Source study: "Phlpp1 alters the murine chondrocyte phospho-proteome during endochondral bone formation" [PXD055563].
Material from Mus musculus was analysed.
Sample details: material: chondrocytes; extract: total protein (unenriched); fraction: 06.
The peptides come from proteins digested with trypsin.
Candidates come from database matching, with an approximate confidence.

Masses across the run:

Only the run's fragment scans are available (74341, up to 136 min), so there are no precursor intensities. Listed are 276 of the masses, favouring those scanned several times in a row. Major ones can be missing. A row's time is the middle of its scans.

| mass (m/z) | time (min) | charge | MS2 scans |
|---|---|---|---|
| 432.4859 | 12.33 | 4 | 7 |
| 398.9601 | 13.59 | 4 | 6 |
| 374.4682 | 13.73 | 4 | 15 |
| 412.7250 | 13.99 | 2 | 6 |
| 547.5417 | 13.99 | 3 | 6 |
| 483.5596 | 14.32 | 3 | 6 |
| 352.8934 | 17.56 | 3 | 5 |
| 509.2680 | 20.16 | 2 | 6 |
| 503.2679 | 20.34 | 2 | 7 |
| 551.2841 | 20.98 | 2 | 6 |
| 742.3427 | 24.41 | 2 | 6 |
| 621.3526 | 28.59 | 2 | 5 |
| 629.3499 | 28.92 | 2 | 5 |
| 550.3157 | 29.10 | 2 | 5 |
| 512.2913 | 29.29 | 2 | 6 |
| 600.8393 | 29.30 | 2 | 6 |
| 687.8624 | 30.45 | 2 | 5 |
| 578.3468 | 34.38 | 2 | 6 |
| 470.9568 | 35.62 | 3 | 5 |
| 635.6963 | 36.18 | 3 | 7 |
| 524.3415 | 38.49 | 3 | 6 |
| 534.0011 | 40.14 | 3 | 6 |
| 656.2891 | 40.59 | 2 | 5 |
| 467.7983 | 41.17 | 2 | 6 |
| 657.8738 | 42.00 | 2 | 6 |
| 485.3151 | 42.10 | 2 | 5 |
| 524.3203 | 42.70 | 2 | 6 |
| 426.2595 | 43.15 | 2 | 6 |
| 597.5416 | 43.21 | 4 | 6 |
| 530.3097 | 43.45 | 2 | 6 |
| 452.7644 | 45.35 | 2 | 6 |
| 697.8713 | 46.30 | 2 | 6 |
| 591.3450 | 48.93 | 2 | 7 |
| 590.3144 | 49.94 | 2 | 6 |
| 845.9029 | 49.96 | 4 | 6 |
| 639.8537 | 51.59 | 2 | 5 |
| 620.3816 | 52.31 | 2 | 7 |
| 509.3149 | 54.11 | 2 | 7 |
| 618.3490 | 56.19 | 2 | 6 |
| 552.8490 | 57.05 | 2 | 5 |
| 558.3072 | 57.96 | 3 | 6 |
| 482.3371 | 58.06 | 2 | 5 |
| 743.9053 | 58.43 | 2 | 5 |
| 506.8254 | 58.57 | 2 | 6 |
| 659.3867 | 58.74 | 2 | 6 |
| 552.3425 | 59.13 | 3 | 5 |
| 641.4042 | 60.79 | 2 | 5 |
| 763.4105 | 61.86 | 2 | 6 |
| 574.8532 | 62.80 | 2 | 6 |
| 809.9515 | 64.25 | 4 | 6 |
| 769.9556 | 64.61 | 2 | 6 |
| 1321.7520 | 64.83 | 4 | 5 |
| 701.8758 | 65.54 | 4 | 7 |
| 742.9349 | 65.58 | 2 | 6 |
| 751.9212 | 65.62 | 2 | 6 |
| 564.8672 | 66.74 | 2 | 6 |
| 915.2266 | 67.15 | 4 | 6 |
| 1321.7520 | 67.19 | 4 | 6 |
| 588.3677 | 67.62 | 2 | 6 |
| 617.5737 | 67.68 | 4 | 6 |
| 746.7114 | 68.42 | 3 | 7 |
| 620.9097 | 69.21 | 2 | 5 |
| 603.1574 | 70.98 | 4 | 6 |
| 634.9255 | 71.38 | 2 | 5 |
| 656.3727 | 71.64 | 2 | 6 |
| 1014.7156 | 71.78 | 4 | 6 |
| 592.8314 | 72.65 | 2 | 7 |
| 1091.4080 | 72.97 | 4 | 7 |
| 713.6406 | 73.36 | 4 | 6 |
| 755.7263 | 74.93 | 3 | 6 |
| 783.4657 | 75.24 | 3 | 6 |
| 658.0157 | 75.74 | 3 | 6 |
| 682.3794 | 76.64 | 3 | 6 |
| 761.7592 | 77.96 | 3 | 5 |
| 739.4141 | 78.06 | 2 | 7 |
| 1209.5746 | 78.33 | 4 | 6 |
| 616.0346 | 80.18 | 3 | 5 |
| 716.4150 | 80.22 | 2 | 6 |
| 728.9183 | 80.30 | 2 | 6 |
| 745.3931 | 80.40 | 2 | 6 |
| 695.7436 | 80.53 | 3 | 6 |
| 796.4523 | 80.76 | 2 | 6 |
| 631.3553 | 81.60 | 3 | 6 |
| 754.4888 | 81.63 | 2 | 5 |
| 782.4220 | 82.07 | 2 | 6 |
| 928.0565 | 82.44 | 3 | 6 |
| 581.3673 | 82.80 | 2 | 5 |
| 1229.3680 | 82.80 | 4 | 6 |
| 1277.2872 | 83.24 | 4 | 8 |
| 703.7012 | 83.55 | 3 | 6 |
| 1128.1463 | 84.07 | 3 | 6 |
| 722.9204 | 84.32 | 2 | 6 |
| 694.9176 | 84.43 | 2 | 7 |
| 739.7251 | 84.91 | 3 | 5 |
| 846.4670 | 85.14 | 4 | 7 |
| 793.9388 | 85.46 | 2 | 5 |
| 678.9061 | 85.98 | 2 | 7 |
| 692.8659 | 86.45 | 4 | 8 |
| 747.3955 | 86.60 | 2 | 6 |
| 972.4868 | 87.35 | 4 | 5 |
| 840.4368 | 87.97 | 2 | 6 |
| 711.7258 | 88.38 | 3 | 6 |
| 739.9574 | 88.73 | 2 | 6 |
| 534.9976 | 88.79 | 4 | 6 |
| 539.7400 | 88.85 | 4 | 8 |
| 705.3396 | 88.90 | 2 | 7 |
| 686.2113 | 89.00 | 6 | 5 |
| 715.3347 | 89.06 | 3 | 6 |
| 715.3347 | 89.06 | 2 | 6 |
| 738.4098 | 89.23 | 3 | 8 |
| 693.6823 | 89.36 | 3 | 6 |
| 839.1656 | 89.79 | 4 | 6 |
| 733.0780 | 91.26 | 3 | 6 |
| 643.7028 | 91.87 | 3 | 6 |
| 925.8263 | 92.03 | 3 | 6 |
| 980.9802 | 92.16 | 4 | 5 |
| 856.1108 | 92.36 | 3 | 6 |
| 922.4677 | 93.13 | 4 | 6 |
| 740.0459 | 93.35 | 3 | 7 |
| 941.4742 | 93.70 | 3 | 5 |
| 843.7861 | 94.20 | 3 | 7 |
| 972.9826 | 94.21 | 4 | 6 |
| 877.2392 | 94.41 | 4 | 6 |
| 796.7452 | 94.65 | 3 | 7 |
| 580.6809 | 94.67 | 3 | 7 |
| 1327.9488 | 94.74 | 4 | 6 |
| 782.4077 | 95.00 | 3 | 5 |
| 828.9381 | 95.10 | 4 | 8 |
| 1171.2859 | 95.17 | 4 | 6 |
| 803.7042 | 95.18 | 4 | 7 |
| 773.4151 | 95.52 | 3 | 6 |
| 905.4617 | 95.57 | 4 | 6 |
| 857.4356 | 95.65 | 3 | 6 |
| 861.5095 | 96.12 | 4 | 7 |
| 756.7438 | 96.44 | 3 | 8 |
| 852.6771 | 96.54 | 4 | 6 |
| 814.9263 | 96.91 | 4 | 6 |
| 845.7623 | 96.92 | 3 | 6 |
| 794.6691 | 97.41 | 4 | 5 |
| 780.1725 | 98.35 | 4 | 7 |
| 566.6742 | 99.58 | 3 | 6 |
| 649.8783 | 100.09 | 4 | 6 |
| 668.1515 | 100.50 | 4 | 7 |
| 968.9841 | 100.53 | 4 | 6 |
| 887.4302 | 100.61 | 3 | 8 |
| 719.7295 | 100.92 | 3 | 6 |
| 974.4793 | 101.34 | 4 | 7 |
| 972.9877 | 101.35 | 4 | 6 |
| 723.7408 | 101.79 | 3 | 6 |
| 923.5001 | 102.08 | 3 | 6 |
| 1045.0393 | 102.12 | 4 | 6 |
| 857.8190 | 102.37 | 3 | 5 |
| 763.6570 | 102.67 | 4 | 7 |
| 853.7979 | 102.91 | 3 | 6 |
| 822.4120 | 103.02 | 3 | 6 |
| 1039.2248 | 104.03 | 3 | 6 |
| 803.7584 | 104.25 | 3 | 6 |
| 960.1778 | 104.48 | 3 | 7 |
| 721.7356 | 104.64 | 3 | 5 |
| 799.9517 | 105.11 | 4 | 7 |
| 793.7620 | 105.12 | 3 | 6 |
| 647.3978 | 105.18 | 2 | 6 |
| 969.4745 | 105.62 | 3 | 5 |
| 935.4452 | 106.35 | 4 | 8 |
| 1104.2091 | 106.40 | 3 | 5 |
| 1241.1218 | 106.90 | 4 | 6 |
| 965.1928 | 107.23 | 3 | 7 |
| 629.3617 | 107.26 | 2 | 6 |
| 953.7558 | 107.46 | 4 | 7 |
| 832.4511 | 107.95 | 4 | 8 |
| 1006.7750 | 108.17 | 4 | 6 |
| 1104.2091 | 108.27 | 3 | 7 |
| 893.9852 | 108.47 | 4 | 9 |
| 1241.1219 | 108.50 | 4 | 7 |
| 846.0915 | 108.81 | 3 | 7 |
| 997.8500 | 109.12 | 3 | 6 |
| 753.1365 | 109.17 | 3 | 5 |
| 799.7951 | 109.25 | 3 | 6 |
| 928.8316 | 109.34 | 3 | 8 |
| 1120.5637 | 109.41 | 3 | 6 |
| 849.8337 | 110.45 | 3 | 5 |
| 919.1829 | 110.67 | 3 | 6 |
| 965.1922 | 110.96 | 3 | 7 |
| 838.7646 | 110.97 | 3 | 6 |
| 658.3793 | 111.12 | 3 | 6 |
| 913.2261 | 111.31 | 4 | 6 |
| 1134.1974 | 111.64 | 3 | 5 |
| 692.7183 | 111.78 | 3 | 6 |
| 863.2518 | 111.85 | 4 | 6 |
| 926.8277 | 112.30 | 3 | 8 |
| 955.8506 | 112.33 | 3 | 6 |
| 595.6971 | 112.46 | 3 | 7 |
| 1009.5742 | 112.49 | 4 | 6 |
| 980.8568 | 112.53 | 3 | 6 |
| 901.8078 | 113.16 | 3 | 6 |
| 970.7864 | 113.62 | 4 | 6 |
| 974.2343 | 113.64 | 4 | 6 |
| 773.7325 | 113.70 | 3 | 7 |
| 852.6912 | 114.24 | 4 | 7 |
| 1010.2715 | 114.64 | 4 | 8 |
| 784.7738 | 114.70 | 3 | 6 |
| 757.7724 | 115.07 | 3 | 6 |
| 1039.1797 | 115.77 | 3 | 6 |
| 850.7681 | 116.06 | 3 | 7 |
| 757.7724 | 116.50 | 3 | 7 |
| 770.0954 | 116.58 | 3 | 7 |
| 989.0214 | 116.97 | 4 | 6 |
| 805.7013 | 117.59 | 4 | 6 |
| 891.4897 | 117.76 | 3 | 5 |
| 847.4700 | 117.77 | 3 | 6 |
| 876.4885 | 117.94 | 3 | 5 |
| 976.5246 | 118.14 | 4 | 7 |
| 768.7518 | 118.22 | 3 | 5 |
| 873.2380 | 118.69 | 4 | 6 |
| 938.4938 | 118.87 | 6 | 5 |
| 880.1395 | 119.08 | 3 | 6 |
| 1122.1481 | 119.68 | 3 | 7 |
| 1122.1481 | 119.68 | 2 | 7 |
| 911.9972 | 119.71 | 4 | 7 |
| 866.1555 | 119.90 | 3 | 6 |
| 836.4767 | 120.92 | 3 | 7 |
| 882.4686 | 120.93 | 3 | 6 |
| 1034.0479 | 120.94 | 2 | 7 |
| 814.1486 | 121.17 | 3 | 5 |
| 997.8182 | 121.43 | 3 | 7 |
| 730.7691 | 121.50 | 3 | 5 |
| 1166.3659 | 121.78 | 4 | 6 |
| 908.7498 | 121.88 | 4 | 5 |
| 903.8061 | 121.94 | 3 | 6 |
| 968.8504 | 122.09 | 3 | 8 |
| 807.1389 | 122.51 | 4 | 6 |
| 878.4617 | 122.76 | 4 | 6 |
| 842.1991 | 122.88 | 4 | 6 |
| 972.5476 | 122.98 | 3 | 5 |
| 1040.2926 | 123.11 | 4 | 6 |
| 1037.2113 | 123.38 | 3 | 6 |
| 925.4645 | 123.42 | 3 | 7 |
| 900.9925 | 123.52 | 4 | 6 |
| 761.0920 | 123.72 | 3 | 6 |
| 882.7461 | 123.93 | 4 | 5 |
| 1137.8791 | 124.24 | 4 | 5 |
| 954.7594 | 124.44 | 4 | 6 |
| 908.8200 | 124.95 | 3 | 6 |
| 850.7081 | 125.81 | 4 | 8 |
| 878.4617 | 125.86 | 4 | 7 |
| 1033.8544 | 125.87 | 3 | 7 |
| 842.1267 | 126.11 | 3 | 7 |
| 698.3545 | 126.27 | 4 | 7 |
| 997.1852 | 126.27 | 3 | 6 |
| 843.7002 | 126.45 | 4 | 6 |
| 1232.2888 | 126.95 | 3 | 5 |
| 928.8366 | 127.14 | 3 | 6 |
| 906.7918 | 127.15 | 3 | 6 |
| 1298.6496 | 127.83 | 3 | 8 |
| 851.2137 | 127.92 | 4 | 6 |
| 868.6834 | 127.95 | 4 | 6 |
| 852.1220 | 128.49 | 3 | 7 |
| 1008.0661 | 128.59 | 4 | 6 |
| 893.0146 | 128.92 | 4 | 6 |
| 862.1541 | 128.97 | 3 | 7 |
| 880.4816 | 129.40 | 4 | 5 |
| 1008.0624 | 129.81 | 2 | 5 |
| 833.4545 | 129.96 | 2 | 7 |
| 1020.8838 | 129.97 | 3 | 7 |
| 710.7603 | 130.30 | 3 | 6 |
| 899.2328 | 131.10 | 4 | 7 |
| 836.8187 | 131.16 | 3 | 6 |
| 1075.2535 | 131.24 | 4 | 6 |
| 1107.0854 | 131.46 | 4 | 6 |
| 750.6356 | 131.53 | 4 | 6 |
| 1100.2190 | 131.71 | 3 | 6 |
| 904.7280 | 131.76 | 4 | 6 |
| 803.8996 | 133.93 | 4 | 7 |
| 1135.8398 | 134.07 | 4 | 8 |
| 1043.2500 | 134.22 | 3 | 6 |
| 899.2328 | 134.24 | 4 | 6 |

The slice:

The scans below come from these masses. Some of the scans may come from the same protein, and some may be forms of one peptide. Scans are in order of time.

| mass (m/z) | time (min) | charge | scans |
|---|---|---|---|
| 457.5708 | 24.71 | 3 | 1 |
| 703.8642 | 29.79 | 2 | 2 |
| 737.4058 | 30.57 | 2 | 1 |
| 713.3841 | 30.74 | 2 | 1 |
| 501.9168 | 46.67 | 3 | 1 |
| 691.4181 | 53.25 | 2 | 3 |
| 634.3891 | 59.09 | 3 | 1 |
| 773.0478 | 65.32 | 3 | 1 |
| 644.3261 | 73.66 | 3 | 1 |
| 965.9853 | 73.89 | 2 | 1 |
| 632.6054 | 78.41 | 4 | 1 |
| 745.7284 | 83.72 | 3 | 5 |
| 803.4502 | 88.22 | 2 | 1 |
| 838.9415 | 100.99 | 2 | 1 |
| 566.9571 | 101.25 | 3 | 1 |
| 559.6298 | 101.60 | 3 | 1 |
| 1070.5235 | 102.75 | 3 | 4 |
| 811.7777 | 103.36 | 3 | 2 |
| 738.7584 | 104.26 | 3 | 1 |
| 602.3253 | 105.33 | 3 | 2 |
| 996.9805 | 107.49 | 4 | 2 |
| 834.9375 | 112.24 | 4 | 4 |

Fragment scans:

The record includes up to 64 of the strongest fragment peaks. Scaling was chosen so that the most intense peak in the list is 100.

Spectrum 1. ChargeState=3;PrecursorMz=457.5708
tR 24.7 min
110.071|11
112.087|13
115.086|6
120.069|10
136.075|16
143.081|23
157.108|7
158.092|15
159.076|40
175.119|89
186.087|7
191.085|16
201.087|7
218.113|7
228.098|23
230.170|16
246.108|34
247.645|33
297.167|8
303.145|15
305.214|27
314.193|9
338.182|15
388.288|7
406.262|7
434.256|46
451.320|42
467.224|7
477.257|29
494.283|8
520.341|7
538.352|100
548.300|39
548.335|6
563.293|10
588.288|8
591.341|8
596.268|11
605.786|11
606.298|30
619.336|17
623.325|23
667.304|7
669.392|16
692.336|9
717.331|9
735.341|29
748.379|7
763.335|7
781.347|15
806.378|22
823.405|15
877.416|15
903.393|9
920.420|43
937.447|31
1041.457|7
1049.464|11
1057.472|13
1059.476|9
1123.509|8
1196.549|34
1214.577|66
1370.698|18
Interpreted peaks: y1 +R = 175.12; y3 +YR = 494.28; y3++ = 247.65; y4 +E = 623.33; y6 +AE = 823.41; y7 +N = 937.45; b1 +[TMTpro]-E = 434.26; b2 +N = 548.30; b3 +A = 619.34; b4 +E = 748.38; b5 +E = 877.42; y1-H2O = 157.11; y1-NH3 = 158.09; y2-NH3 = 314.19; y3-NH3 = 477.26; y4-NH3 = 606.30; y5-NH3 = 735.34; y6-NH3 = 806.38; y7-NH3 = 920.42; a1 = 406.26; a3 = 591.34; p = 1370.70; int(NA) = 186.09; int(AE) = 201.09; R-NH3 immonium = 112.09; Y immonium = 136.08; cleaved tag = 305.21
Sequence: [TMTpro]-ENAEEYRR
Probability correct: 99%
From: Prolyl 3-hydroxylase 1 (P3h1, Q3V1T4)

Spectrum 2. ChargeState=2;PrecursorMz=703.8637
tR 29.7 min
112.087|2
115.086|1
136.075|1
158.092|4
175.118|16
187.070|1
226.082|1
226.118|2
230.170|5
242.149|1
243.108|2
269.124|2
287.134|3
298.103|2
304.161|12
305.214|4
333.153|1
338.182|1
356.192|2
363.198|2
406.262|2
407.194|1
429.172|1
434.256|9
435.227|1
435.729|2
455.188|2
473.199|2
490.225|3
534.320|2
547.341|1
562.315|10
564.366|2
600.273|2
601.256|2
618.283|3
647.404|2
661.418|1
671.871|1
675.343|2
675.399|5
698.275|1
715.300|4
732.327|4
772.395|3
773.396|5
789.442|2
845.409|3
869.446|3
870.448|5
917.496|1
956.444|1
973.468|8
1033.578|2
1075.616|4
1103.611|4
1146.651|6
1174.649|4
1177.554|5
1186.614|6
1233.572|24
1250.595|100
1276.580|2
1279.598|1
Interpreted peaks: y1 +R = 175.12; y2 +E = 304.16; y4 +GE = 490.23; y5 +Q = 618.28; y6 +N = 732.33; y7 +I = 845.41; y8 +Q = 973.47; b1 +[TMTpro]-E = 434.26; b2 +Q = 562.32; b3 +I = 675.40; b4 +N = 789.44; b5 +Q = 917.50; y1-NH3 = 158.09; y2-NH3 = 287.13; y4-NH3 = 473.20; y5-H2O = 600.27; y5-NH3 = 601.26; y6-NH3 = 715.30; y8-NH3 = 956.44; a1 = 406.26; a2 = 534.32; a3 = 647.40; int(QIN) = 356.19; int(NQGE) = 429.17; R-NH3 immonium = 112.09; cleaved tag = 305.21
Sequence: [TMTpro]-EQINQGEER
Probability correct: 99%
From: Structural maintenance of chromosomes protein 6 (Smc6, Q924W5)

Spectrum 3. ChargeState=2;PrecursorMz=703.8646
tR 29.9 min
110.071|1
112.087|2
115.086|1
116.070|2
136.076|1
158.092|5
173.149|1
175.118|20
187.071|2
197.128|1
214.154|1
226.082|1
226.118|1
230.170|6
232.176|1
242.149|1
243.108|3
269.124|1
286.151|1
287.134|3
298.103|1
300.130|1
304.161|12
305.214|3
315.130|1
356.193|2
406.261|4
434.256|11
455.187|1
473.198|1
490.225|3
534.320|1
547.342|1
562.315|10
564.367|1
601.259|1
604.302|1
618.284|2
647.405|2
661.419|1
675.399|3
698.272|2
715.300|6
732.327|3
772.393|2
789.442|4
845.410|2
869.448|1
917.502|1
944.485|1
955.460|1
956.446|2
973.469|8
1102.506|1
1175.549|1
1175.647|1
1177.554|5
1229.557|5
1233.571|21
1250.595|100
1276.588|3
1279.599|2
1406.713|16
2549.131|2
Same precursor as scan 2 and at about the same time. Shared peaks include that scan's b5, y1, y2, y4, y5, y6, y7 and y8.
Interpreted peaks: y1 +R = 175.12; y2 +E = 304.16; y4 +GE = 490.23; y5 +Q = 618.28; y6 +N = 732.33; y7 +I = 845.41; y8 +Q = 973.47; b1 +[TMTpro]-E = 434.26; b2 +Q = 562.32; b3 +I = 675.40; b4 +N = 789.44; b5 +Q = 917.50; y1-NH3 = 158.09; y2-H2O = 286.15; y2-NH3 = 287.13; y4-NH3 = 473.20; y5-NH3 = 601.26; y6-NH3 = 715.30; y8-H2O = 955.46; y8-NH3 = 956.45; a1 = 406.26; a2 = 534.32; a3 = 647.41; p = 1406.71; int(NQG) = 300.13; int(QGE) = 315.13; int(QIN) = 356.19; R-NH3 immonium = 112.09; cleaved tag = 305.21
Sequence: [TMTpro]-EQINQGEER
Probability correct: 99%
From: Structural maintenance of chromosomes protein 6 (Smc6, Q924W5)

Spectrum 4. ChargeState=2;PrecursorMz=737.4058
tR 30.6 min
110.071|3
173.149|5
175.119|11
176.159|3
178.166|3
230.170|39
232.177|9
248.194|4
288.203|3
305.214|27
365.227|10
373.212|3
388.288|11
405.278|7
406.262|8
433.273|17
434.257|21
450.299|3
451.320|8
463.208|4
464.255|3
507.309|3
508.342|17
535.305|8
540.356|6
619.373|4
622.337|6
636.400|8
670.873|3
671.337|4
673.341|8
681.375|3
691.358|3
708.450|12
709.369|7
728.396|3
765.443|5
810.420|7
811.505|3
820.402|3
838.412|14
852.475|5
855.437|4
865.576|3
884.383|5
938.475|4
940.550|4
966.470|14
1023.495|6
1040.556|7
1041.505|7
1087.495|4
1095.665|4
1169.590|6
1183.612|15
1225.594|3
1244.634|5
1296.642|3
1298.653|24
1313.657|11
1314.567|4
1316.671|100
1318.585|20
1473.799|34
Interpreted peaks: y1 +K[TMTpro] = 451.32; y2 +G = 508.34; y3 +Q = 636.40; y4 +E = 765.44; y5 +S = 852.48; y7 +TS = 1040.56; b1 +[TMTpro]-E = 434.26; b2 +T = 535.31; b3 +S = 622.34; b4 +S = 709.37; b5 +E = 838.41; b6 +Q = 966.47; b7 +G = 1023.50; y3-NH3 = 619.37; b4-H2O = 691.36; b5-H2O = 820.40; a1 = 406.26; a2 = 507.31; a4 = 681.38; a5 = 810.42; a6 = 938.48; p-H2O++ = 728.40; p = 1473.80; cleaved tag = 305.21
Sequence: [TMTpro]-ETSSEQGK[TMTpro]
Probability correct: 99%
From: CDKN1A interacting zinc finger protein 1 (Ciz1, Q8VEH2)

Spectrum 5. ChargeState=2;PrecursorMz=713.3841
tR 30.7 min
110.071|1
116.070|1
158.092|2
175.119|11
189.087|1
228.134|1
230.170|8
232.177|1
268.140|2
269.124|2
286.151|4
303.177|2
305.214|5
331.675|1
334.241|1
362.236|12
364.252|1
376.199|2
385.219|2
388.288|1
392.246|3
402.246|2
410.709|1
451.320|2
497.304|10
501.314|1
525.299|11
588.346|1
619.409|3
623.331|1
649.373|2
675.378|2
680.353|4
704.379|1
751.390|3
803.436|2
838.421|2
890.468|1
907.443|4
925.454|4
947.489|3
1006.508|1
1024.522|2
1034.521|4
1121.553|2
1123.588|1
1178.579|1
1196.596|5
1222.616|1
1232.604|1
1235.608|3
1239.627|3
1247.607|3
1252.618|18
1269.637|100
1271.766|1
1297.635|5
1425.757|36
Interpreted peaks: y1 +R = 175.12; y2 +Q = 303.18; y3 +V = 402.25; y4 +V = 501.31; y5 +S = 588.35; y6 +S = 675.38; y8 +GA = 803.44; y9 +S = 890.47; y10 +G = 947.49; y11 +S = 1034.52; b1 +[TMTpro]-S = 392.25; b4 +SGS = 623.33; b5 +G = 680.35; b6 +A = 751.39; b7 +S = 838.42; b8 +S = 925.45; b9 +V = 1024.52; b10 +V = 1123.59; y1-NH3 = 158.09; y2-NH3 = 286.15; y3-NH3 = 385.22; b8-H2O = 907.44; b9-H2O = 1006.51; a1 = 364.25; p-H2O++ = 704.38; p = 1425.76; cleaved tag = 305.21
Sequence: [TMTpro]-SSGSGASSVVQR
Probability correct: 99%
From: RNA polymerase II elongation factor ELL (Ell, O08856)

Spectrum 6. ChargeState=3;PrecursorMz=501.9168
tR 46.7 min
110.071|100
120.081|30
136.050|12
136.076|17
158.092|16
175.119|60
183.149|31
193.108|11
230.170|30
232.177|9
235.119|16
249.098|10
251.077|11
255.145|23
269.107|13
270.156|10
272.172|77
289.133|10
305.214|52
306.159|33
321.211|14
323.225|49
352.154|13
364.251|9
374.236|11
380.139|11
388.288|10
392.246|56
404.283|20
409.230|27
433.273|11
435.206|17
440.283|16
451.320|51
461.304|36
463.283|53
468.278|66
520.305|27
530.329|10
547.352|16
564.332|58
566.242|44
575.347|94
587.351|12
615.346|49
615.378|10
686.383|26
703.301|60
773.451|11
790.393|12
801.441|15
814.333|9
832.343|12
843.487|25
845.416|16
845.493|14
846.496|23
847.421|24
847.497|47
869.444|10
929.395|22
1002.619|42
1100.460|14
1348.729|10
Interpreted peaks: y1 +R = 175.12; y2 +M = 306.16; y3 +E = 435.21; y4 +M = 566.24; y5 +H = 703.30; y5++ = 352.15; y6 +E = 832.34; y7 +P = 929.40; y9 +GN = 1100.46; b1 +[TMTpro]-V = 404.28; b2 +G = 461.30; b3 +N = 575.35; b5 +PE = 801.44; y1-NH3 = 158.09; y2-NH3 = 289.13; y6-H2O = 814.33; a3 = 547.35; a5 = 773.45; H immonium = 110.07; cleaved tag = 305.21
Sequence: [TMTpro]-VGNPEHMEMR
Probability correct: 99%
From: Prolyl 3-hydroxylase 1 (P3h1, Q3V1T4)

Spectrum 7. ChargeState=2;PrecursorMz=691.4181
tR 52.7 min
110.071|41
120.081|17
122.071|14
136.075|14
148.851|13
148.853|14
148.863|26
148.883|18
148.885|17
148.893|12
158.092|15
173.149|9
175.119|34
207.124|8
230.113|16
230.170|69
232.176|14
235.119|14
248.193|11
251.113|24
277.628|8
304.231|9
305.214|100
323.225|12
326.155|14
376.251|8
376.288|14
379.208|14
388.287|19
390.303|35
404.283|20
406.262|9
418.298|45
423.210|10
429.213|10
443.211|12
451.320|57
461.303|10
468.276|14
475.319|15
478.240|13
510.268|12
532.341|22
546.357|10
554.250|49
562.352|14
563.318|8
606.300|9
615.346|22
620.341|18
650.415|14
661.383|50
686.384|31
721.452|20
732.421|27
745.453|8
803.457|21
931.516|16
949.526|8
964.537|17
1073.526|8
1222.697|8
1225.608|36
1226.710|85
Interpreted peaks: y1 +K[TMTpro] = 451.32; y3 +AQ = 650.42; y4 +A = 721.45; y7 +GAD = 964.54; b1 +[TMTpro]-I = 418.30; b2 +G = 475.32; b3 +A = 546.36; b4 +D = 661.38; b5 +A = 732.42; b6 +A = 803.46; b7 +Q = 931.52; y2-NH3 = 562.35; a1 = 390.30; cleaved tag = 305.21
Sequence: [TMTpro]-IGADAAQK[TMTpro]
Probability correct: 99%
From: Mediator of RNA polymerase II transcription subunit 8 (Med8, Q9D7W5)

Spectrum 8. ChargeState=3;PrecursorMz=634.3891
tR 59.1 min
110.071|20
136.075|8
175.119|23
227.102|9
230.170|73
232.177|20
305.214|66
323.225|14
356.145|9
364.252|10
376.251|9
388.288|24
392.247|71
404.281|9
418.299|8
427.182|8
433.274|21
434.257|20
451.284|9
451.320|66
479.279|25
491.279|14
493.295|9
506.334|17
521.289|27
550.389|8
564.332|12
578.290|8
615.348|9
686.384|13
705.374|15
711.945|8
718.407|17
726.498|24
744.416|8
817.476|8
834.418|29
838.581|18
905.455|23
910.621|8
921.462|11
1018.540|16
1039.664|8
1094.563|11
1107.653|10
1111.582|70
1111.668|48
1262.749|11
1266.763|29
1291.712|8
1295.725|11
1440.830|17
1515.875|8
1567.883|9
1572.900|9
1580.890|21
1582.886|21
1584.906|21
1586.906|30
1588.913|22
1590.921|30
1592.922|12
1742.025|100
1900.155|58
Interpreted peaks: y1 +K[TMTpro] = 451.32; y7++ = 711.95; b1 +[TMTpro]-S = 392.25; b2 +S = 479.28; b4 +PE = 705.37; b5 +E = 834.42; b6 +A = 905.46; b7 +L = 1018.54; a1 = 364.25; a2 = 451.28; cleaved tag = 305.21
Sequence: [TMTpro]-SSPEEALK[TMTpro]K[TMTpro]
Probability correct: 99%
From: Anamorsin (Ciapin1, Q8WTY4)

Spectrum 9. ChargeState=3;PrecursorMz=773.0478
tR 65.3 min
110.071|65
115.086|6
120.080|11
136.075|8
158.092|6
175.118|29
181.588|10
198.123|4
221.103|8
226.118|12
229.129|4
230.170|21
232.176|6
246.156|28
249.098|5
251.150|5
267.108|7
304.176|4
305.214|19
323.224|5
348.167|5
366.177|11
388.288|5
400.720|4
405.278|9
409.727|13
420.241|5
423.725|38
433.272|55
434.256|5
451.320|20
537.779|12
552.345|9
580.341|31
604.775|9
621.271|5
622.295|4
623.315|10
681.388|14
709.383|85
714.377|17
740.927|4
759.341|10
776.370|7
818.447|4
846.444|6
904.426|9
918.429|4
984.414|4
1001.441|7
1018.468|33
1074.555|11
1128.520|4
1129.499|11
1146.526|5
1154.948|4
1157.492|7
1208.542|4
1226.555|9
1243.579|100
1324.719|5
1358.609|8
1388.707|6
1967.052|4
Interpreted peaks: y1 +R = 175.12; y2 +A = 246.16; y5 +TFE = 623.32; y6 +H[Oxidation] = 776.37; y7 +Q = 904.43; y8 +N = 1018.47; y9 +Q = 1146.53; y10 +P = 1243.58; y10++ = 622.30; y11 +D = 1358.61; b1 +[TMTpro]-Q = 433.27; b2 +F = 580.34; b3 +E = 709.38; b4 +H = 846.44; b4++ = 423.73; b6 +LD = 1074.56; b6++ = 537.78; y1-NH3 = 158.09; y2-NH3 = 229.13; y6-NH3 = 759.34; y8-NH3 = 1001.44; y9-H2O = 1128.52; y9-NH3 = 1129.50; y10-NH3 = 1226.56; a1 = 405.28; a2 = 552.35; a3 = 681.39; a4 = 818.45; int(PQ-CO) = 198.12; int(PQ) = 226.12; int(EH-H2O) = 249.10; int(HL) = 251.15; int(EH) = 267.11; int(HLD) = 366.18; int(PQNQH[Oxidation]) = 621.27; H immonium = 110.07; F immonium = 120.08; cleaved tag = 305.21
Sequence: [TMTpro]-QFEHLDPQNQH[Oxidation]TFEAR
Probability correct: 90%
From: Nucleobindin-1 (Nucb1, Q02819)

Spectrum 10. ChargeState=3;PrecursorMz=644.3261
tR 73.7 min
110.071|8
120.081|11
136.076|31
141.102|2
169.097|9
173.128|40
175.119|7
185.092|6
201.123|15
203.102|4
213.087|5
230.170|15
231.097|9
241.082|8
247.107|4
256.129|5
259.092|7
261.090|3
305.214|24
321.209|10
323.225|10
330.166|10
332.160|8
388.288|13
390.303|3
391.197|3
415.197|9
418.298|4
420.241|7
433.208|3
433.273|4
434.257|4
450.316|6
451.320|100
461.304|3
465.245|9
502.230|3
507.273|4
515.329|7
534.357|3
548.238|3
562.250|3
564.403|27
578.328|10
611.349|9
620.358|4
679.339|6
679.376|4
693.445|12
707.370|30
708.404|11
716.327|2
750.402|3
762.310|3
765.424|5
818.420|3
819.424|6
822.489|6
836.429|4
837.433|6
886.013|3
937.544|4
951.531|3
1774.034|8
Interpreted peaks: y1 +K[TMTpro] = 451.32; y2 +L = 564.40; y3 +E = 693.45; y4 +E = 822.49; y5 +E = 951.53; b2 +TV = 201.12; b3 +E = 330.17; b5 +MS = 548.24; b7 +PA = 716.33; a2 = 173.13; int(PA-CO) = 141.10; int(PA) = 169.10; int(SP) = 185.09; int(TE-CO) = 203.10; int(TE-H2O) = 213.09; int(TE) = 231.10; int(EE-H2O) = 241.08; int(SPA) = 256.13; int(EE) = 259.09; int(EM) = 261.09; int(PAY) = 332.16; int(PAYT) = 433.21; int(PAYTE) = 562.25; Y immonium = 136.08; cleaved tag = 305.21
Sequence: TVEMSPAYTEEELK[TMTpro]
Probability correct: 99%
From: Nucleobindin-1 (Nucb1, Q02819)

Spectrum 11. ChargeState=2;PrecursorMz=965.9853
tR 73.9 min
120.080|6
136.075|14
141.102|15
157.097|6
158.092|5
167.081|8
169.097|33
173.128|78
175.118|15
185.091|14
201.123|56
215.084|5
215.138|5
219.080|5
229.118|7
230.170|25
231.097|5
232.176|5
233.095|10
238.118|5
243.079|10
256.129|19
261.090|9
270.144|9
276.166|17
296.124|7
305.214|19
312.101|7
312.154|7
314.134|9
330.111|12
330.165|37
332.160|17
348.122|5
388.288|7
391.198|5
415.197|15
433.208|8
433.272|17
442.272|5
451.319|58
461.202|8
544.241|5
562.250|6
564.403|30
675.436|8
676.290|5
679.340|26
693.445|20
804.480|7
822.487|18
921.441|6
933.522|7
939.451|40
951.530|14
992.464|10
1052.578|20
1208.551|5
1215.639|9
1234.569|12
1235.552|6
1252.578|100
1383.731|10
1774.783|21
The same neutral mass as scan 10, at another charge and at about the same time. Recurring here: that scan's b2, b3, y1, y2, y3, y4 and y5.
Interpreted peaks: y1 +K[TMTpro] = 451.32; y2 +L = 564.40; y3 +E = 693.45; y4 +E = 822.49; y5 +E = 951.53; y6 +T = 1052.58; y7 +Y = 1215.64; y9 +PA = 1383.73; b2 +TV = 201.12; b3 +E = 330.17; b4 +M = 461.20; y3-H2O = 675.44; y4-H2O = 804.48; y5-H2O = 933.52; b3-H2O = 312.15; a2 = 173.13; a4 = 433.21; int(SPA-H2O) = 238.12; int(SPA) = 256.13; int(EMS-H2O) = 330.11; int(PAY) = 332.16; int(EMS) = 348.12; int(PAYTE) = 562.25; Y immonium = 136.08; cleaved tag = 305.21
Sequence: TVEMSPAYTEEELK[TMTpro]
Probability correct: 99%
From: Nucleobindin-1 (Nucb1, Q02819)

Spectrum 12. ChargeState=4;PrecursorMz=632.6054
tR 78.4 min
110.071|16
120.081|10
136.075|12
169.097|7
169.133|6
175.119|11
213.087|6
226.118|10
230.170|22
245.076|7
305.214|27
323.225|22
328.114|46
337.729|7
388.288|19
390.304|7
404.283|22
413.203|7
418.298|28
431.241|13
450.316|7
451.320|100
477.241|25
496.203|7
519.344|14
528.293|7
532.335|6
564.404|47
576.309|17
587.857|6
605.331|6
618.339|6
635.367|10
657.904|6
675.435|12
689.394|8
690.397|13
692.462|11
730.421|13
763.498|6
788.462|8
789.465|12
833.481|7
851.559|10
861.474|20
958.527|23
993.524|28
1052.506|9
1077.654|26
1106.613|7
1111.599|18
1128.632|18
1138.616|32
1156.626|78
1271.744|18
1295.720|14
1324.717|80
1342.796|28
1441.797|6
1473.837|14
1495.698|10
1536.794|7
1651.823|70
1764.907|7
Interpreted peaks: y1 +K[TMTpro] = 451.32; y2 +L = 564.40; y3 +Q = 692.46; y4 +A = 763.50; b5 = 861.47; b5++ = 431.24; b6 +P = 958.53; b7++ +P = 528.29; b8 +T = 1156.63; b10 +PA = 1324.72; b12 +PD = 1536.79; b13 +D = 1651.82; b14 +L = 1764.91; y3-NH3 = 675.44; b8-H2O = 1138.62; b9-H2O++ = 618.34; a5 = 833.48; a8 = 1128.63; int(AP) = 169.10; int(PD) = 213.09; int(PDD) = 328.11; int(PAPDD) = 496.20; cleaved tag = 305.21
Sequence: [TMTpro]-REEAAPPTPAPDDLAQLK[TMTpro]
Probability correct: 99%
From: Protein LYRIC (Mtdh, Q80WJ7)

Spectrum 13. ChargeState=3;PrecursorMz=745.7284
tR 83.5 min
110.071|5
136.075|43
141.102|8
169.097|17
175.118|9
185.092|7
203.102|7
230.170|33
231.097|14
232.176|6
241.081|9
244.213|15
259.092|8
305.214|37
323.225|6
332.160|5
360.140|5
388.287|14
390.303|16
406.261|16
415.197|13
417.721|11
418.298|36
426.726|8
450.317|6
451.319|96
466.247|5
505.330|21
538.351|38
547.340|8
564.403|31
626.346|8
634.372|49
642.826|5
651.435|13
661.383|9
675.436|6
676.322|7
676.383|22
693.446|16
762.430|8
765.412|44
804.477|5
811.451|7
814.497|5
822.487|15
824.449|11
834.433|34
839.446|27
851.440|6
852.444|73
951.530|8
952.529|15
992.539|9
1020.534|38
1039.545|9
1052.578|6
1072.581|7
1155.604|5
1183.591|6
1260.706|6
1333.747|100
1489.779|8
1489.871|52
Compared with scan 10, the neutral mass is about 304.21 Da heavier. Shared peaks include scan 10's y1, y2, y3, y4 and y5. Shifted by that mass: scan 10's b2 to 505.33, b3 to 634.37, b5 to 852.44, b7 to 1020.53.
Interpreted peaks: y1 +K[TMTpro] = 451.32; y2 +L = 564.40; y3 +E = 693.45; y4 +E = 822.49; y5 +E = 951.53; y6 +T = 1052.58; b1 +[TMTpro]-T = 406.26; b2 +V = 505.33; b3 +E = 634.37; b4 +M = 765.41; b5 +S = 852.44; b7 +PA = 1020.53; b8 +Y = 1183.59; y3-H2O = 675.44; y4-H2O = 804.48; b5-H2O = 834.43; a5 = 824.45; a7 = 992.54; a8 = 1155.60; int(PA-CO) = 141.10; int(PA) = 169.10; int(SP) = 185.09; int(TE-CO) = 203.10; int(TE) = 231.10; int(EE-H2O) = 241.08; int(EE) = 259.09; int(PAY) = 332.16; int(TEE) = 360.14; Y immonium = 136.08; cleaved tag = 305.21
Sequence: [TMTpro]-TVEMSPAYTEEELK[TMTpro]
Probability correct: 99%
From: Nucleobindin-1 (Nucb1, Q02819)

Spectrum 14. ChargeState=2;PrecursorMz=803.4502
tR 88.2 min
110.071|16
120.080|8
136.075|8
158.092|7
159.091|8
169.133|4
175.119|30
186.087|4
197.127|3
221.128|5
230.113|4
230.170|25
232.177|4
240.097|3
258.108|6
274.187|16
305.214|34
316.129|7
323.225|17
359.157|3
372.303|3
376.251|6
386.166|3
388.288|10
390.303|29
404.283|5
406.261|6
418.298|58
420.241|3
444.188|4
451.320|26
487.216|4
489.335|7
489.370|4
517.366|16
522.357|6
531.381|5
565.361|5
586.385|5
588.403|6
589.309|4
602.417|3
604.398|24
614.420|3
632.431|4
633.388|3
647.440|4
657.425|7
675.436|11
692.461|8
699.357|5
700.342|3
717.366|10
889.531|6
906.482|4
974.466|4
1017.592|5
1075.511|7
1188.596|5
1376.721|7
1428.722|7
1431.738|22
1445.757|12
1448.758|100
Interpreted peaks: y1 +R = 175.12; y2 +V = 274.19; y4 +WE = 589.31; y5 +Q = 717.37; y7 +QE = 974.47; y8 +T = 1075.51; y9 +L = 1188.60; b1 +[TMTpro]-L = 418.30; b2 +L = 531.38; b3 +T = 632.43; b5 +QE = 889.53; b6 +Q = 1017.59; y1-NH3 = 158.09; y5-H2O = 699.36; y5-NH3 = 700.34; b3-H2O = 614.42; a1 = 390.30; int(TQE) = 359.16; int(QEQ) = 386.17; int(EQW) = 444.19; int(TQEQ) = 487.22; W immonium = 159.09; cleaved tag = 305.21
Sequence: [TMTpro]-LLTQEQWEVR
Probability correct: 99%
From: B-TFIID TATA-box binding protein associated factor 1 (Btaf1, E9QAE3)

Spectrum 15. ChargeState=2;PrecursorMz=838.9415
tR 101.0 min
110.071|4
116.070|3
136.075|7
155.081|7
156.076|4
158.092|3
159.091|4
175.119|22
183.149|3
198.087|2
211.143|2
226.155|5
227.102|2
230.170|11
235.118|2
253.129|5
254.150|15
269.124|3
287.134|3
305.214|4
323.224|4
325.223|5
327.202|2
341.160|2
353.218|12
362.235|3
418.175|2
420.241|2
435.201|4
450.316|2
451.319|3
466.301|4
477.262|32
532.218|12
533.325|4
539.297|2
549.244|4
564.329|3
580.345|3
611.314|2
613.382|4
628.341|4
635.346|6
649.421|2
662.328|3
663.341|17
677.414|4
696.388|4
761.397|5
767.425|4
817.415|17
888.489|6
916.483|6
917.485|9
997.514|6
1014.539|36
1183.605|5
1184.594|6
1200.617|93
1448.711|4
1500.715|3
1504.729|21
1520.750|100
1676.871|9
Interpreted peaks: y1 +R = 175.12; y3 +ME = 435.20; y4 +N = 549.24; y5 +L = 662.33; y6 +V = 761.40; y8 +GV = 917.49; y9 +P = 1014.54; y10 +W = 1200.62; b1 +[TMTpro]-G = 362.24; b2 +D = 477.26; b3 +W = 663.34; b5 +PG = 817.42; b6 +V = 916.48; y1-NH3 = 158.09; y2-NH3 = 287.13; y3-NH3 = 418.18; y4-NH3 = 532.22; y9-NH3 = 997.51; a3 = 635.35; a6 = 888.49; p = 1676.87; int(PG) = 155.08; int(PGV) = 254.15; int(VLN) = 327.20; int(WPG) = 341.16; int(PGVV) = 353.22; int(PGVVL) = 466.30; int(PGVVLN) = 580.35; W immonium = 159.09; cleaved tag = 305.21
Sequence: [TMTpro]-GDWPGVVLNMER
Probability correct: 99%
From: Prolyl 3-hydroxylase 1 (P3h1, Q3V1T4)

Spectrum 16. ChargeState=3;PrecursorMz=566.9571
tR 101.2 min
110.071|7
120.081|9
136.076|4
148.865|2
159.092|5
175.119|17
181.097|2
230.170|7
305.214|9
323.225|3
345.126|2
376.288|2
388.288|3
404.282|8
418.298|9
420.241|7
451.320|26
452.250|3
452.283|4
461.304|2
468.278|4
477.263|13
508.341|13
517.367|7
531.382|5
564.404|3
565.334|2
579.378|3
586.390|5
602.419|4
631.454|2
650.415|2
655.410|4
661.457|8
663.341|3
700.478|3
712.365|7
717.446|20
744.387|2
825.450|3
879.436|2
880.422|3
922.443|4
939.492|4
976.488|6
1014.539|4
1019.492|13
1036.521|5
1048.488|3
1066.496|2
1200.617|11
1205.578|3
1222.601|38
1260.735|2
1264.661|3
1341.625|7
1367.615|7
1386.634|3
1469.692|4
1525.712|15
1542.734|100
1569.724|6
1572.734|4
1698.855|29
Interpreted peaks: no ion series assigned
Sequence: none found

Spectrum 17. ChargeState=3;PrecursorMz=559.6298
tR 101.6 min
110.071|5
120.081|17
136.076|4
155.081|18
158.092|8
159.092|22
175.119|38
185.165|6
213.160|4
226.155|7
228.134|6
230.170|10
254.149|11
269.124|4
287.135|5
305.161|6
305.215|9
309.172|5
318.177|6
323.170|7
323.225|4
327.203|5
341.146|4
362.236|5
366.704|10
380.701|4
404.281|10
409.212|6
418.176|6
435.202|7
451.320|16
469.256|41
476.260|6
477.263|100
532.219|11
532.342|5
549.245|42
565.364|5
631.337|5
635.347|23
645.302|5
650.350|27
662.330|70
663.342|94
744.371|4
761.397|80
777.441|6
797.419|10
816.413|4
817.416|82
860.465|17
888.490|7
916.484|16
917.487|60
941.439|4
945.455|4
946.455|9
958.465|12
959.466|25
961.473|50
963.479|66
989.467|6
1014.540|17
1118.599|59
The same neutral mass as scan 15, at another charge. The peaks in common include that scan's b6, y1, y3, y4, y5, y6, y8 and y9.
Interpreted peaks: y1 +R = 175.12; y3 +ME = 435.20; y4 +N = 549.25; y5 +L = 662.33; y6 +V = 761.40; y7 +V = 860.47; y8 +G = 917.49; y9 +P = 1014.54; b1 +[TMTpro]-G = 362.24; b2 +D = 477.26; b3 +W = 663.34; b5 +PG = 817.42; b6 +V = 916.48; y1-NH3 = 158.09; y2-NH3 = 287.14; y3-NH3 = 418.18; y4-NH3 = 532.22; y5-NH3 = 645.30; y6-NH3 = 744.37; a3 = 635.35; a6 = 888.49; int(PG) = 155.08; int(VL-CO) = 185.17; int(VL) = 213.16; int(LN) = 228.13; int(PGV) = 254.15; int(VLN) = 327.20; W immonium = 159.09; cleaved tag = 305.22
Sequence: [TMTpro]-GDWPGVVLNMER
Probability correct: 99%
From: Prolyl 3-hydroxylase 1 (P3h1, Q3V1T4)

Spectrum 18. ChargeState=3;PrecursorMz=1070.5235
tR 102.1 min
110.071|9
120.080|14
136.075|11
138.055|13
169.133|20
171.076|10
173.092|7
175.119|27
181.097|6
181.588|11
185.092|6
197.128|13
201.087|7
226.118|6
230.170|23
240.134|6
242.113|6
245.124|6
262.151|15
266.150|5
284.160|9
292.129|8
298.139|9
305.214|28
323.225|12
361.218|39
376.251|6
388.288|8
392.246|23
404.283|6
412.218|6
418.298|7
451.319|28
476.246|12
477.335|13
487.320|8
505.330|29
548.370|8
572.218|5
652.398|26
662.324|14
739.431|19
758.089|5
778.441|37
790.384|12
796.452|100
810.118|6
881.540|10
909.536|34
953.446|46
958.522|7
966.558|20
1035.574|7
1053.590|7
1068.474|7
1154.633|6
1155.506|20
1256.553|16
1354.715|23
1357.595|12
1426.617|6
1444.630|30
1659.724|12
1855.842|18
Interpreted peaks: y1 +R = 175.12; y2 +S = 262.15; y3 +V = 361.22; y4 +D = 476.25; y5 +W = 662.32; y6 +Q = 790.38; y7 +Y = 953.45; y8 +D = 1068.47; y9 +S = 1155.51; y10 +T = 1256.55; y11 +T = 1357.60; y12 +S = 1444.63; y14 +SQ = 1659.72; y16 +PV = 1855.84; b1 +[TMTpro]-S = 392.25; b2 +I = 505.33; b3 +F = 652.40; b4 +S = 739.43; b5 +G = 796.45; b6 +I = 909.54; b7 +G = 966.56; b8 +S = 1053.59; b9 +T = 1154.63; b11 +AE = 1354.72; y2-NH3 = 245.12; y12-H2O = 1426.62; b2-H2O = 487.32; b5-H2O = 778.44; b8-H2O = 1035.57; a2 = 477.34; a6 = 881.54; int(PV-CO) = 169.13; int(TA) = 173.09; int(PV) = 197.13; int(AE) = 201.09; int(PVS-H2O) = 266.15; int(PVS) = 284.16; int(YQ) = 292.13; int(AEP) = 298.14; int(PVSQ) = 412.22; F immonium = 120.08; Y immonium = 136.08; cleaved tag = 305.21
Sequence: [TMTpro]-SIFSGIGSTAEPVSQSTTSDYQWDVSR
Probability correct: 99%
From: Protein LYRIC (Mtdh, Q80WJ7)

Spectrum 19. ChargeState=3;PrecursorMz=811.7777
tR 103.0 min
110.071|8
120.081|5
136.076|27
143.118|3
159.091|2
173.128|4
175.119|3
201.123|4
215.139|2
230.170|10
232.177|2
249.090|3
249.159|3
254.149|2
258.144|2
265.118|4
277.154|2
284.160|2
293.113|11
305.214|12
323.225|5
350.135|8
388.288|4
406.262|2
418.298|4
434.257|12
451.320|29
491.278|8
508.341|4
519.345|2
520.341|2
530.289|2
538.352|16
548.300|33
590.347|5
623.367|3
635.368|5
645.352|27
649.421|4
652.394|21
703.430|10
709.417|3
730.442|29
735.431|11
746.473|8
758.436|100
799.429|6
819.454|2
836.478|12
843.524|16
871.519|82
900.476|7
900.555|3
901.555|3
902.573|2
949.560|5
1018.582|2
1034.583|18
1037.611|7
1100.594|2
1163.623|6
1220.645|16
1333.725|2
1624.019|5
Interpreted peaks: y1 +K[TMTpro] = 451.32; y2 +S = 538.35; y3 +N = 652.39; y4 +M[Oxidation] = 799.43; y5 +T = 900.48; y7 +SL = 1100.59; b1 +[TMTpro]-E = 434.26; b2 +G = 491.28; b3 +G = 548.30; b4 +P = 645.35; b5 +L = 758.44; b6 +L = 871.52; b7 +Y = 1034.58; b8 +E = 1163.62; b9 +G = 1220.65; b10 +I = 1333.73; y2-H2O = 520.34; y3-NH3 = 635.37; y4-CH4SO = 735.43; y5-CH4SO = 836.48; y6-CH4SO = 949.56; b3-H2O = 530.29; a1 = 406.26; a5 = 730.44; int(IS-CO) = 173.13; int(IS) = 201.12; int(LT) = 215.14; int(TM[Oxidation]) = 249.09; int(LY-CO) = 249.16; int(GIS) = 258.14; int(YE-CO) = 265.12; int(LY) = 277.15; int(YE) = 293.11; int(YEG) = 350.14; Y immonium = 136.08; cleaved tag = 305.21
Sequence: [TMTpro]-EGGPLLYEGISLTM[Oxidation]NSK[TMTpro]
Probability correct: 99%
From: Prolyl 3-hydroxylase 1 (P3h1, Q3V1T4)
Probably mixed in: [TMTpro]-ADVIPVHYYLIPPPTK[TMTpro] (3+, m/z 811.15): b3 = 590.35; y3 = 649.42; b4 = 703.43; y4 = 746.47; y5 = 843.52

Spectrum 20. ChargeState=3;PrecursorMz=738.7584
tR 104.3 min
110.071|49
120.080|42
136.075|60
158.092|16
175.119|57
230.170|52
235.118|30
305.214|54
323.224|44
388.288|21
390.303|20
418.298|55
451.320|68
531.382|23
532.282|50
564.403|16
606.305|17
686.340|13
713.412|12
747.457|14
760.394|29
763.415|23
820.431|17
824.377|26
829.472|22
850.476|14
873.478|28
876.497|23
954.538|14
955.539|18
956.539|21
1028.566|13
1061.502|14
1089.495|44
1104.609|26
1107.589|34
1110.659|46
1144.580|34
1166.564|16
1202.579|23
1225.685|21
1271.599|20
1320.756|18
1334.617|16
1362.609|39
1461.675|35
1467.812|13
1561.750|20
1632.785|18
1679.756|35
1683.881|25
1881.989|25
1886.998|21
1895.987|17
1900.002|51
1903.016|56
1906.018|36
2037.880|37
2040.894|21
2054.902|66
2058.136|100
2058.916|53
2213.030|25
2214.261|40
Interpreted peaks: y1 +R = 175.12; y6 = 1110.66; y7 +D = 1225.69; y9 +EL = 1467.81; y11 +SE = 1683.88; b1 +[TMTpro]-L = 418.30; b2 +L = 531.38; b4 +SE = 747.46; b5 +E = 876.50; b7 +LD = 1104.61; y1-NH3 = 158.09; y8-H2O = 1320.76; a1 = 390.30; p = 2214.26; F immonium = 120.08; cleaved tag = 305.21
Sequence: [TMTpro]-LLSEELDLEFNK[TMTpro]R
Probability correct: 99%
From: Prolyl 3-hydroxylase 1 (P3h1, Q3V1T4)

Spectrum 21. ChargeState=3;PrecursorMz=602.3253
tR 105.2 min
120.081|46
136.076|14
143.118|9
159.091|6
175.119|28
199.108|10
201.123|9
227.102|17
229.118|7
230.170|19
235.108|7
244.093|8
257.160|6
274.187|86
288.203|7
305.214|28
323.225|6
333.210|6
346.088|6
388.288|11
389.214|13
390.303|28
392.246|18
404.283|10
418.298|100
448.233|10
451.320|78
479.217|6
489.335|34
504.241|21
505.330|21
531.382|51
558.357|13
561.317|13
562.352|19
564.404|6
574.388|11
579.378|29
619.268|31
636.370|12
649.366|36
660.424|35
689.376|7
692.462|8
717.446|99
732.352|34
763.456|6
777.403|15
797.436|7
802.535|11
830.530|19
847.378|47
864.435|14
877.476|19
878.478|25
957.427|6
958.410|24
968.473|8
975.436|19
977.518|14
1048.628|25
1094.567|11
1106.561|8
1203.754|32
Interpreted peaks: y1 +R = 175.12; y2 +V = 274.19; y3 +D = 389.21; y4 +D = 504.24; y5 +D = 619.27; y6 +L = 732.35; y7 +D = 847.38; y8 +Q = 975.44; b1 +[TMTpro]-I = 418.30; b2 +I = 531.38; b3 +E = 660.42; b4 +G = 717.45; b5 +L = 830.53; y2-NH3 = 257.16; y8-H2O = 957.43; y8-NH3 = 958.41; y8-H2O++ = 479.22; a1 = 390.30; a5 = 802.54; int(DL-CO) = 201.12; int(DL) = 229.12; int(QD) = 244.09; int(DDD) = 346.09; cleaved tag = 305.21
Sequence: [TMTpro]-IIEGLQDLDDDVR
Probability correct: 99%
From: B-TFIID TATA-box binding protein associated factor 1 (Btaf1, E9QAE3)

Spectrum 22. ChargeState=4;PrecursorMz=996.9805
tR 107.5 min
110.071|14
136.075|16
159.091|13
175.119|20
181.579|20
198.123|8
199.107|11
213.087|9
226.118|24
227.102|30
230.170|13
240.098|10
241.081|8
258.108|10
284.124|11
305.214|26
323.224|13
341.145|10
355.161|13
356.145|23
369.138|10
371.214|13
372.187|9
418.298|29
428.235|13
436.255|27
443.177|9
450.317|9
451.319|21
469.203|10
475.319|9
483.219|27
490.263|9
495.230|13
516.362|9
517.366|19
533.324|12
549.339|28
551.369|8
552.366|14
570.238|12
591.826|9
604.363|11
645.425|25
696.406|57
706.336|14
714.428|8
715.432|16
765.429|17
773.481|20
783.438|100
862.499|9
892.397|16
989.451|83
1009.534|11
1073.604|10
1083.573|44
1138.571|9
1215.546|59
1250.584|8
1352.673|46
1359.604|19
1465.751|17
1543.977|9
Interpreted peaks: y1 +R = 175.12; y4 +LSD = 490.26; y6 +ES = 706.34; y8 +GE = 892.40; y9 +P = 989.45; y9++ = 495.23; y11 +PE = 1215.55; y13 +GS = 1359.60; b1 +[TMTpro]-M = 436.26; b2 +L = 549.34; b3 +F = 696.41; b4 +S = 783.44; b6 +PE = 1009.53; b7 +E = 1138.57; b9 +VD = 1352.67; b10 +L = 1465.75; b4-H2O = 765.43; int(PQ-CO) = 198.12; int(PE-CO) = 199.11; int(PD) = 213.09; int(PQ) = 226.12; int(PE) = 227.10; int(QE-H2O) = 240.10; int(QE) = 258.11; int(EPG) = 284.12; int(PDQ) = 341.15; int(PQE) = 355.16; int(PEE) = 356.15; int(SPEE) = 443.18; int(PDQQ) = 469.20; int(PQEQ) = 483.22; int(PEEVD) = 570.24; cleaved tag = 305.21
Sequence: [TMTpro]-MLFSPEEVDLPQEQPLPDQQGSPEPGEESLSDR
Probability correct: 90%
From: Prolyl 3-hydroxylase 1 (P3h1, Q3V1T4)

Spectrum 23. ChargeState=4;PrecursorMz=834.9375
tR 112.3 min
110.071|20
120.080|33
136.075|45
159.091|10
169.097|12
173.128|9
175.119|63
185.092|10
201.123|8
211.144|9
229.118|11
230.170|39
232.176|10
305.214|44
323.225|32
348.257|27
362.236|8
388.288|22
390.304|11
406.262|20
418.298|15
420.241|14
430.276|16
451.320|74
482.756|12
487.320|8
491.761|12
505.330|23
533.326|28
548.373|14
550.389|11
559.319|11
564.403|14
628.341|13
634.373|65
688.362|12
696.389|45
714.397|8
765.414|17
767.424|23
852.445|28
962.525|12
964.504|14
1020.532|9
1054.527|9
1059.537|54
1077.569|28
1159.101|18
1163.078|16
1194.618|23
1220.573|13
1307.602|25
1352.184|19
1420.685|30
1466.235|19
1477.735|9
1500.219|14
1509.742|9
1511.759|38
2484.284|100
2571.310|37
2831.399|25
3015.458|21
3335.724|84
Compared with scan 13, the neutral mass is about 1101.56 Da heavier. Recurring here: scan 13's b1, b2, b3, b4, b5 and b7.
Interpreted peaks: y1 +R = 175.12; y4 +LAA = 430.28; y5 +E = 559.32; y6 +E = 688.36; y13++ = 962.53; y15++ +TE = 1077.57; y16++ +Y = 1159.10; y17++ +A = 1194.62; y20++ +MSP = 1352.18; y22++ +VE = 1466.24; b1 +[TMTpro]-T = 406.26; b2 +V = 505.33; b3 +E = 634.37; b4 +M = 765.41; b5 +S = 852.45; b7 +PA = 1020.53; b2-H2O = 487.32; F immonium = 120.08; Y immonium = 136.08; cleaved tag = 305.21
Sequence: [TMTpro]-TVEMSPAYTEEELK[TMTpro]RFEEELAAR
Probability correct: 99%
From: Nucleobindin-1 (Nucb1, Q02819)

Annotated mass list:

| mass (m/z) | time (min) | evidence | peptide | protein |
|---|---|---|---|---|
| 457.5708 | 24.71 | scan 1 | [TMTpro]-ENAEEYRR | P3h1 |
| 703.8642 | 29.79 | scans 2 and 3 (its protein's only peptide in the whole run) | [TMTpro]-EQINQGEER | Smc6 (rests on one peptide) |
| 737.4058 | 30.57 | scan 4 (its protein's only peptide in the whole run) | [TMTpro]-ETSSEQGK[TMTpro] | Ciz1 (rests on one peptide) |
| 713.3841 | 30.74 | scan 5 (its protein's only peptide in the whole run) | [TMTpro]-SSGSGASSVVQR | Ell (rests on one peptide) |
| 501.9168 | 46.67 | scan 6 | [TMTpro]-VGNPEHMEMR | P3h1 |
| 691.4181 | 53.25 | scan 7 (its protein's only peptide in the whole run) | [TMTpro]-IGADAAQK[TMTpro] | Med8 (rests on one peptide) |
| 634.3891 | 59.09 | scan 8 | [TMTpro]-SSPEEALK[TMTpro]K[TMTpro] | Ciapin1 |
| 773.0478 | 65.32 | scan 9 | [TMTpro]-QFEHLDPQNQH[Oxidation]TFEAR | Nucb1 |
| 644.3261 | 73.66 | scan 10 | TVEMSPAYTEEELK[TMTpro] | Nucb1 |
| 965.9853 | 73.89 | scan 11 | TVEMSPAYTEEELK[TMTpro] | Nucb1 |
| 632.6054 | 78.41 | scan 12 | [TMTpro]-REEAAPPTPAPDDLAQLK[TMTpro] | Mtdh |
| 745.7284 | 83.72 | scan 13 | [TMTpro]-TVEMSPAYTEEELK[TMTpro] | Nucb1 |
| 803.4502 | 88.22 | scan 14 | [TMTpro]-LLTQEQWEVR | Btaf1 |
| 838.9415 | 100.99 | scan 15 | [TMTpro]-GDWPGVVLNMER | P3h1 |
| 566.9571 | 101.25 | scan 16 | no label | - |
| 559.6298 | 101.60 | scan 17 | [TMTpro]-GDWPGVVLNMER | P3h1 |
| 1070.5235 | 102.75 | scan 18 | [TMTpro]-SIFSGIGSTAEPVSQSTTSDYQWDVSR | Mtdh |
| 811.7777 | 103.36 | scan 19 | [TMTpro]-EGGPLLYEGISLTM[Oxidation]NSK[TMTpro] | P3h1 |
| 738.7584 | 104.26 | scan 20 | [TMTpro]-LLSEELDLEFNK[TMTpro]R | P3h1 |
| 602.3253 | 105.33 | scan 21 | [TMTpro]-IIEGLQDLDDDVR | Btaf1 |
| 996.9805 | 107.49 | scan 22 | [TMTpro]-MLFSPEEVDLPQEQPLPDQQGSPEPGEESLSDR | P3h1 |
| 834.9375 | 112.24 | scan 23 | [TMTpro]-TVEMSPAYTEEELK[TMTpro]RFEEELAAR | Nucb1 |

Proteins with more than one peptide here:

- Scans 1, 6, 15, 17, 19, 20 and 22: 6 peptides of Prolyl 3-hydroxylase 1 (P3h1, Q3V1T4). These scans cover residues 50-61, 134-146, 174-183, 363-370, 451-467 and 699-731 of its 739 residues.
- Scans 9, 10, 11, 13 and 23: 3 peptides of Nucleobindin-1 (Nucb1, Q02819). These scans cover residues 136-151 and 334-356 of its 459 residues.
- Scans 12 and 18: 2 peptides of Protein LYRIC (Mtdh, Q80WJ7). These scans cover residues 89-106 and 341-367 of its 579 residues.
- Scans 14 and 21: 2 peptides of B-TFIID TATA-box binding protein associated factor 1 (Btaf1, E9QAE3). These scans cover residues 396-405 and 434-446 of its 1848 residues.